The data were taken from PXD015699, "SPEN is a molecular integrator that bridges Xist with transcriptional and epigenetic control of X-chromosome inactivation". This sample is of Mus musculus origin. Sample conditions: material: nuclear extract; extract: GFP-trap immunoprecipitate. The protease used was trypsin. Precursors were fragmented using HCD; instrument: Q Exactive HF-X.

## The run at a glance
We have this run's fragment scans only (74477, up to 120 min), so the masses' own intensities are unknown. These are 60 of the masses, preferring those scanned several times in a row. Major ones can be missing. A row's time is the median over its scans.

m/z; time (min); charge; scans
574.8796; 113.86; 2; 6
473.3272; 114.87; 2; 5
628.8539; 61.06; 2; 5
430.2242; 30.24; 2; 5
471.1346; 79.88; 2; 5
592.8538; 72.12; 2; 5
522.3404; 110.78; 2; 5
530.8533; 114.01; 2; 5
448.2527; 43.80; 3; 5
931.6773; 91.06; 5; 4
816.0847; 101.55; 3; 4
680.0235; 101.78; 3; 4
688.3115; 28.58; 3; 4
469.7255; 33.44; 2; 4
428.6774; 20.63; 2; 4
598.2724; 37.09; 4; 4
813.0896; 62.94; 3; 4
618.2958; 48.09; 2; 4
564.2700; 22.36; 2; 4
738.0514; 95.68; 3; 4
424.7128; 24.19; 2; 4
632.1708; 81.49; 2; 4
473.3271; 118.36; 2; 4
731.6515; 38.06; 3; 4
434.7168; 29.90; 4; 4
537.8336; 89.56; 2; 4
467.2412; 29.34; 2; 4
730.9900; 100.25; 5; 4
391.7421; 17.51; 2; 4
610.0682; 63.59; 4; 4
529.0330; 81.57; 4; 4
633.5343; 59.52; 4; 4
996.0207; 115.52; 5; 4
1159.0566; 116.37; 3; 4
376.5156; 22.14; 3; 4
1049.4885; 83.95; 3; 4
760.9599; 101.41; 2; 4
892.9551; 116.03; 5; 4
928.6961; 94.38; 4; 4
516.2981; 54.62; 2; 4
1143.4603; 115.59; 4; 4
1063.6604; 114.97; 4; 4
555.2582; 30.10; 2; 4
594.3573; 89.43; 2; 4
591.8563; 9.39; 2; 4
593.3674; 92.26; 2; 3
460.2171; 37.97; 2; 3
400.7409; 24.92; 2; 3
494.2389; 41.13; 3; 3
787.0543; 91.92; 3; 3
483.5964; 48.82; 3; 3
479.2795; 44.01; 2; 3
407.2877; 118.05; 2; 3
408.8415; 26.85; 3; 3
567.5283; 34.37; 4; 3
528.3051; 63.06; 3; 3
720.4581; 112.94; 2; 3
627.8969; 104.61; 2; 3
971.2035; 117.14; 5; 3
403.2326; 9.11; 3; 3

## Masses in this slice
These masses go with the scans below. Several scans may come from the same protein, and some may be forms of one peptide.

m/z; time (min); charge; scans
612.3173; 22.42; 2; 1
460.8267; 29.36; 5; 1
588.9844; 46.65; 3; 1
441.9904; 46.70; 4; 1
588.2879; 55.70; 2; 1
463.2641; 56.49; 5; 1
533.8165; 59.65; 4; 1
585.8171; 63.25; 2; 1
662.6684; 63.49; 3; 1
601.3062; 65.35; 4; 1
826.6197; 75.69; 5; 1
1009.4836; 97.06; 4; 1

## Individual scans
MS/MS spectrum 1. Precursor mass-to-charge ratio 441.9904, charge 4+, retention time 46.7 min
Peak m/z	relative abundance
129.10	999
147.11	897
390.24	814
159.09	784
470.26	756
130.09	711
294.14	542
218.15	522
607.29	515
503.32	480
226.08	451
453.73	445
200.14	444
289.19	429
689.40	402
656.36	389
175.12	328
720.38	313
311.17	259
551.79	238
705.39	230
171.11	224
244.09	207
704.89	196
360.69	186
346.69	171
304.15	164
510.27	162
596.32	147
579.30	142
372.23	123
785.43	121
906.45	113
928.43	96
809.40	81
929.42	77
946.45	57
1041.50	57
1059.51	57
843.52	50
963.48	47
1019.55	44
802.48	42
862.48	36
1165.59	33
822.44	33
Best hit: ENIPTDRHIWITAAK
Estimated probability: 99%
Explained peaks:
129.10  y1-H2O
147.11  y1
390.24  y4
159.09  immonium W
470.26  y12+++
130.09  y1-NH3
218.15  y2
607.29  internal PTDRH
503.32  y5
226.08  b2-H2O
200.14  y2-H2O
289.19  y3
689.40  y6
656.36  y11++
720.38  internal PTDRHI
705.39  y12++ isotope
244.09  b2
704.89  y12++
372.23  y4-H2O
802.48  y7

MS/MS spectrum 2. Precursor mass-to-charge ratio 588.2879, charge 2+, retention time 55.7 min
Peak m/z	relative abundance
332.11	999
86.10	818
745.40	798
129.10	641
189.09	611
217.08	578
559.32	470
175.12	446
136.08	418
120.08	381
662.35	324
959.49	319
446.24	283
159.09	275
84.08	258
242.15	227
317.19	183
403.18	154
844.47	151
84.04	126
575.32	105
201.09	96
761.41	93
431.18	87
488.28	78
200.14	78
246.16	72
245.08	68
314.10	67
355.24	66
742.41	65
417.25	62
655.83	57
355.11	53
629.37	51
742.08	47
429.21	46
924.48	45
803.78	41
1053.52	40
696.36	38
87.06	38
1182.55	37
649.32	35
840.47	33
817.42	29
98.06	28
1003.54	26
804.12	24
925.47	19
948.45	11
Best hit: SEDVWLEAAR
Estimated probability: 99%
Explained peaks:
332.11  b3
86.10  immonium L/I
745.40  y6
189.09  a2
217.08  b2
559.32  y5
175.12  y1
959.49  y8
446.24  y4
159.09  immonium W
317.19  y3
403.18  a4
844.47  y7
84.04  immonium E-H2O
201.09  internal EA
431.18  b4
246.16  y2
245.08  internal ED
314.10  b3-H2O
429.21  y4-NH3

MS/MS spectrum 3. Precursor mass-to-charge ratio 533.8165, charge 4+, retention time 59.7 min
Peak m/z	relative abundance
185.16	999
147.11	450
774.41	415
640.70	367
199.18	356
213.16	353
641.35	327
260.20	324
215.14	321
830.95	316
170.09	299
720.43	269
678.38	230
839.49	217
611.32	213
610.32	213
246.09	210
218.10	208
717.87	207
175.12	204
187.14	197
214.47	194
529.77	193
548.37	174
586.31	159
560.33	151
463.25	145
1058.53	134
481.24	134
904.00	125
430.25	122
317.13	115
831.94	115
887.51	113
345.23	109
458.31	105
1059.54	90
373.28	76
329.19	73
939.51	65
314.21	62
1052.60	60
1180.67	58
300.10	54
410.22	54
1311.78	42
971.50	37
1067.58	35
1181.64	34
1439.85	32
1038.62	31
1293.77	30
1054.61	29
Best hit: VLLETHQSELRPGSVLLLK
Estimated probability: 99%
Explained peaks:
185.16  a2
147.11  y1
774.41  b14++
640.70  y17+++
213.16  b2
260.20  y2
720.43  y13++
839.49  y15++
187.14  y3++
548.37  y10++
481.24  internal LETH
904.00  y16++
373.28  y3
1439.85  y13

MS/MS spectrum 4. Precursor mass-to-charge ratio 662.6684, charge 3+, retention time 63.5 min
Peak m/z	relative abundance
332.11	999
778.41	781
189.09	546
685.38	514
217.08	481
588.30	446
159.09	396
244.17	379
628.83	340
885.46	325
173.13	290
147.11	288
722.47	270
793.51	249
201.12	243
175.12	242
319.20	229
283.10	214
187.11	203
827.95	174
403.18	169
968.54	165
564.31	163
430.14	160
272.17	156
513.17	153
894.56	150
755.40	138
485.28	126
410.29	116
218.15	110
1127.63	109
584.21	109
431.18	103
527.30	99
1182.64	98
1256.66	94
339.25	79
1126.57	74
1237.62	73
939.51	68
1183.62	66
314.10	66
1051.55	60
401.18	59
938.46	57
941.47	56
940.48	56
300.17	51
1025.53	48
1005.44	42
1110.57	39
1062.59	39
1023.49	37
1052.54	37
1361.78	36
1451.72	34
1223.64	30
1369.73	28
Compared with scan 2, the neutral mass is about 810.42 Da heavier. Recurring here: scan 2's b2 and b3. Shifted by that mass: that scan's y3 to 1127.63 (y11 here), y4 to 1256.66 (y12 here).
Best hit: SEDVWLEAARLQPGDTAK
Estimated probability: 99%
Explained peaks:
332.11  b3
778.41  y14++
189.09  a2
685.38  y13++
217.08  b2
588.30  y6
159.09  immonium W
628.83  y12++
885.46  y16++
147.11  y1
201.12  y2-NH3
319.20  y3
827.95  y15++
564.31  y11++
272.17  internal WL-CO
218.15  y2
1127.63  y11
1256.66  y12
314.10  b3-H2O
401.18  internal DVW
941.47  y17-NH3++
300.17  internal WL

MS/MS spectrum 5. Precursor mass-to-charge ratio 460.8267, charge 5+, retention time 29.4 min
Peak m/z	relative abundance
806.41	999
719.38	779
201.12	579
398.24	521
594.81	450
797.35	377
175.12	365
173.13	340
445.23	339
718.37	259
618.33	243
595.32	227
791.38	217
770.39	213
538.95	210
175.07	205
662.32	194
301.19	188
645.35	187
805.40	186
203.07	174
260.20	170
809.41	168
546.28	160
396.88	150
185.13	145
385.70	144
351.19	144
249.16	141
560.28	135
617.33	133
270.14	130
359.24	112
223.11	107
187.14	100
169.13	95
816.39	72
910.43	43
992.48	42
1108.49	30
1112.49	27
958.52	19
Best hit: SDIGPARDANDPVDDRHAPPGK
Estimated probability: 90%
Explained peaks:
398.24  y4
594.81  y11++
175.07  a2
662.32  y19+++
301.19  y3
203.07  b2
546.28  y10++
396.88  y11+++
992.48  y9
1112.49  b11

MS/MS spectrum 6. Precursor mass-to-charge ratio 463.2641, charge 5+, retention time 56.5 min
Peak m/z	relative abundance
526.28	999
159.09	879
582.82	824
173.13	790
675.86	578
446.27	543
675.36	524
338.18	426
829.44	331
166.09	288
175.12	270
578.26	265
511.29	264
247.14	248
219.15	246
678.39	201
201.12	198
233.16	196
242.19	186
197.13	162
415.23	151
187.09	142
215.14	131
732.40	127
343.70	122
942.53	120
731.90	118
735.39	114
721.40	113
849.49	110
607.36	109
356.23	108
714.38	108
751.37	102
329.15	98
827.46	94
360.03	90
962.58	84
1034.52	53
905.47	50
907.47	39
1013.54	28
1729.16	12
Best hit: LKNPKNPGLWLESVRLEYR
Estimated probability: 90%
Explained peaks:
526.28  y8++
159.09  immonium W
582.82  y9++
675.86  y10++
338.18  y2
175.12  y1
678.39  b6-NH3
242.19  b2
732.40  y11++
849.49  b8
607.36  internal PKNPGL
356.23  b3
962.58  b9
1034.52  y8-NH3

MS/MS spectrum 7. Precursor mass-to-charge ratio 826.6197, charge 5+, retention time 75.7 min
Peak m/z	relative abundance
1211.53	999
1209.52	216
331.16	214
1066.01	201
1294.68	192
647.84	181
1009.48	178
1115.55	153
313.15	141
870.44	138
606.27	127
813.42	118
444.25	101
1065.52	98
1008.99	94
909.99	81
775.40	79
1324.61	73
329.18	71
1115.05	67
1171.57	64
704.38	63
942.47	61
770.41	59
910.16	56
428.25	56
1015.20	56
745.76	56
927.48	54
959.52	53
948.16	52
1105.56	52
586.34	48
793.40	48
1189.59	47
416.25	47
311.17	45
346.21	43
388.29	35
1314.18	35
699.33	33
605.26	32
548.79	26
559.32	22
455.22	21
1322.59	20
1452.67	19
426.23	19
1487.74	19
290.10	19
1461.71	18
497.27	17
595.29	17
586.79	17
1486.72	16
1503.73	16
Best hit: LSQVSDSVSGQTVVDPKGYLTDLNSMIPTHGGDINDIKK
Estimated probability: 90%
Explained peaks:
331.16  internal SVSG
1294.68  y12
647.84  y12++
870.44  y16++
813.42  y15++
329.18  b3
1171.57  b34+++
704.38  y13++
428.25  b4
959.52  y9
311.17  b3-H2O
388.29  y3
1314.18  y24++
699.33  b7-H2O
548.79  y10++
290.10  internal SDS
497.27  b5-H2O

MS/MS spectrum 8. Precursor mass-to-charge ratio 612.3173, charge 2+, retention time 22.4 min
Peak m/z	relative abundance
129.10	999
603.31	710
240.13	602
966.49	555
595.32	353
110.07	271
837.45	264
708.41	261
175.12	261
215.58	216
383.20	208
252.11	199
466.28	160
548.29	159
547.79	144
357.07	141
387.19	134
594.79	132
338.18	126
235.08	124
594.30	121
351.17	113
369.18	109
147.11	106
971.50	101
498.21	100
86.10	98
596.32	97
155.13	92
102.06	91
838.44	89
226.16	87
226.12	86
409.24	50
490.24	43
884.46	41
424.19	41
Best hit: EKEEIEKYR
Estimated probability: 99%
Explained peaks:
603.31  precursor-H2O++
240.13  b2-H2O
966.49  y7
595.32  y4
837.45  y6
708.41  y5
175.12  y1
466.28  y3
548.29  y8++ isotope
547.79  y8++
387.19  b3
338.18  y2
369.18  b3-H2O
498.21  b4-H2O
86.10  immonium L/I
102.06  a1

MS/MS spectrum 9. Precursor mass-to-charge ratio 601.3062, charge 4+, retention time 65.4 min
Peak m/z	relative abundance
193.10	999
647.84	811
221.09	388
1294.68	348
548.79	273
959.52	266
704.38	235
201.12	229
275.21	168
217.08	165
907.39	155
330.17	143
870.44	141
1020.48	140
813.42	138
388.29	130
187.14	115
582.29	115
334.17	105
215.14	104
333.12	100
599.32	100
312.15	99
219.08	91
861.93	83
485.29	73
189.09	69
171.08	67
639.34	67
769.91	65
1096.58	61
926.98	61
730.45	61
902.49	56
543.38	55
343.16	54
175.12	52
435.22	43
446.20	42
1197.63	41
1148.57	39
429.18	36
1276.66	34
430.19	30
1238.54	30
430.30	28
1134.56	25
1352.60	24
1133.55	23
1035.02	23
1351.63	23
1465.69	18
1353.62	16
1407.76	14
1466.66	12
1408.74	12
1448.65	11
Relative to scan 7, the neutral mass is about 1726.87 Da lighter. The peaks in common include scan 7's y3, y9, y10++, y12, y12++, y13++, y15++ and y16++.
Best hit: GYLTDLNSMIPTHGGDINDIKK
Estimated probability: 99%
Explained peaks:
193.10  a2
647.84  y12++
221.09  b2
1294.68  y12
548.79  y10++
959.52  y9
704.38  y13++
275.21  y2
217.08  internal TD
330.17  internal LTD
870.44  y16++
813.42  y15++
388.29  y3
187.14  internal LT-CO
334.17  b3
215.14  internal LT
333.12  internal NSM
599.32  y11++
312.15  internal LTD-H2O
219.08  internal SM
861.93  y16-NH3++
189.09  internal TD-CO
769.91  y14++
1096.58  y10
926.98  y17++
730.45  y6
902.49  y8
343.16  internal DLN
435.22  b4
446.20  internal LNSM
1197.63  y11
1276.66  y12-H2O
430.19  internal DLNS
1035.02  y19++
1407.76  y13

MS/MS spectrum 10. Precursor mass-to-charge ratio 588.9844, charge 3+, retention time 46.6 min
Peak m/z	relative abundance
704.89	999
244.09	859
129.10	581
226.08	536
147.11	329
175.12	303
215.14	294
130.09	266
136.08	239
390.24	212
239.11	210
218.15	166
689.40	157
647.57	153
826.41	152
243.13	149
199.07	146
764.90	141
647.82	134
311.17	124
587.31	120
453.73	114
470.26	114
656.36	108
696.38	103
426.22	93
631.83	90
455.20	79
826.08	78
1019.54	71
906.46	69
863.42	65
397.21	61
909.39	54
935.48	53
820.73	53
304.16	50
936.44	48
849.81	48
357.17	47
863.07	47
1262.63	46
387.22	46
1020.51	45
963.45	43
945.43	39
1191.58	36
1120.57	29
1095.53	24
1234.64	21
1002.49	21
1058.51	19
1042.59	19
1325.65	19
The same neutral mass as scan 1, in a different charge state and at about the same time. Shared peaks include scan 1's b2, y1, y2, y4, y6, y11++, y12++ and y12+++.
Best hit: ENIPTDRHIWITAAK
Estimated probability: 99%
Explained peaks:
704.89  y12++
244.09  b2
129.10  y1-H2O
226.08  b2-H2O
147.11  y1
215.14  internal IT
130.09  y1-NH3
390.24  y4
218.15  y2
689.40  y6
826.41  b7
470.26  y12+++
656.36  y11++
696.38  y12-NH3++
357.17  b3
1262.63  b10
1234.64  a10

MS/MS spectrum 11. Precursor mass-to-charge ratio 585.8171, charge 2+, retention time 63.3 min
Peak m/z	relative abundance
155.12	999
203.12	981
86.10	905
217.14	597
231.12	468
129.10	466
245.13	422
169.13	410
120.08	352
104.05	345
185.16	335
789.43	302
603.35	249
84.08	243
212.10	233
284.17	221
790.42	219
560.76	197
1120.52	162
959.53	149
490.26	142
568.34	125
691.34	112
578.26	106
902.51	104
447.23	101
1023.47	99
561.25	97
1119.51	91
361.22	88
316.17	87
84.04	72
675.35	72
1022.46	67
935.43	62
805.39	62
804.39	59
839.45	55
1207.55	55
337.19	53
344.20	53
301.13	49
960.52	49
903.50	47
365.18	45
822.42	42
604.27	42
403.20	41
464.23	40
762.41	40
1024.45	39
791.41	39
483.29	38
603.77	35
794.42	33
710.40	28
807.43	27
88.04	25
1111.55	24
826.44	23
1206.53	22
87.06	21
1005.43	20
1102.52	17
Best hit: NPGLWLESVR
Estimated probability: 99%
Explained peaks:
86.10  immonium L/I
789.43  y6
603.35  y5
212.10  b2
959.53  y8
490.26  y4
902.51  y7
361.22  y3
84.04  immonium E-H2O
365.18  b4-NH3
87.06  a1
Apparently also in the isolation window: VMLMASPSMEDLYHK, charge 3, m/z 584.61; its peaks: b2 231.12, y2 284.17, b3 344.20, y3 447.23, y5 675.35, y6 804.39, y7 935.43, y8 1022.46, y9 1119.51

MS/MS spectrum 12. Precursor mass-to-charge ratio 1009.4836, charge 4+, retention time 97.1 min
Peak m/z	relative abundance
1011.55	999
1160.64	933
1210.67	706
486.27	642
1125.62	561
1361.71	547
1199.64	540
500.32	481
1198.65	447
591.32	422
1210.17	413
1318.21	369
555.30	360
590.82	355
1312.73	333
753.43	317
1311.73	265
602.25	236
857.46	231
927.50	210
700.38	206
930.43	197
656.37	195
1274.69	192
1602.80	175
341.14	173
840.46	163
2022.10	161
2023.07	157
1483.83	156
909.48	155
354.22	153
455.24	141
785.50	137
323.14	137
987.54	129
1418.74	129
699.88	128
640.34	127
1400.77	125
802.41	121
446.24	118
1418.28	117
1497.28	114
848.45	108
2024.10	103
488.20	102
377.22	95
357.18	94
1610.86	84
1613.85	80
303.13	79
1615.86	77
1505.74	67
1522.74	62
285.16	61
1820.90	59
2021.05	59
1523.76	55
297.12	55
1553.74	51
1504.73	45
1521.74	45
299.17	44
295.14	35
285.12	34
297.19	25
Best hit: (pyro)-QTQFGGLNTPYPGGLNTPYPGGMTPGLMTPGTGELDMRK
Estimated probability: 60%
Explained peaks:
602.25  b6
930.43  b9
1602.80  y15
341.14  b3
323.14  b3-H2O
488.20  b4
1505.74  y14
1504.73  y29++
Apparently also in the isolation window: RLTDPGLSSLSALSSQVANLPNTVQHMLLSDALTPQKK, charge 4, m/z 1008.54; its peaks: b4 486.27, y4 500.32, b6 640.34, b7 753.43, y9 987.54, b12 1198.65, b13 1311.73, b16 1613.85

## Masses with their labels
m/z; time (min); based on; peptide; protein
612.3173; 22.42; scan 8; EKEEIEKYR; Prpf6
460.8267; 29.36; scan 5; SDIGPARDANDPVDDRHAPPGK; Prpf6
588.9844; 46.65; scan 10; ENIPTDRHIWITAAK; Prpf6
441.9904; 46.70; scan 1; ENIPTDRHIWITAAK; Prpf6
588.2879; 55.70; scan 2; SEDVWLEAAR; Prpf6
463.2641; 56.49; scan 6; LKNPKNPGLWLESVRLEYR; Prpf6
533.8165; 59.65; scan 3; VLLETHQSELRPGSVLLLK; Hrob
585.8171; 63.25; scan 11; NPGLWLESVR; Prpf6
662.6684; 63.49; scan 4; SEDVWLEAARLQPGDTAK; Prpf6
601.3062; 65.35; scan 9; GYLTDLNSMIPTHGGDINDIKK; Prpf6
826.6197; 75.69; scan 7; LSQVSDSVSGQTVVDPKGYLTDLNSMIPTHGGDINDIKK; Prpf6
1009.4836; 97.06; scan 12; (pyro)-QTQFGGLNTPYPGGLNTPYPGGMTPGLMTPGTGELDMRK (uncertain); Prpf6, if the peptide is right

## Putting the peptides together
- Scans 1, 2, 4, 5, 6, 7, 8, 9, 10 and 11: 9 peptides of Pre-mRNA-processing factor 6 (Prpf6, Q91YR7). These scans cover residues 32-53, 124-132, 255-293, 342-359, 458-472 and 771-789 of its 941 residues. Scan 12 may belong here too.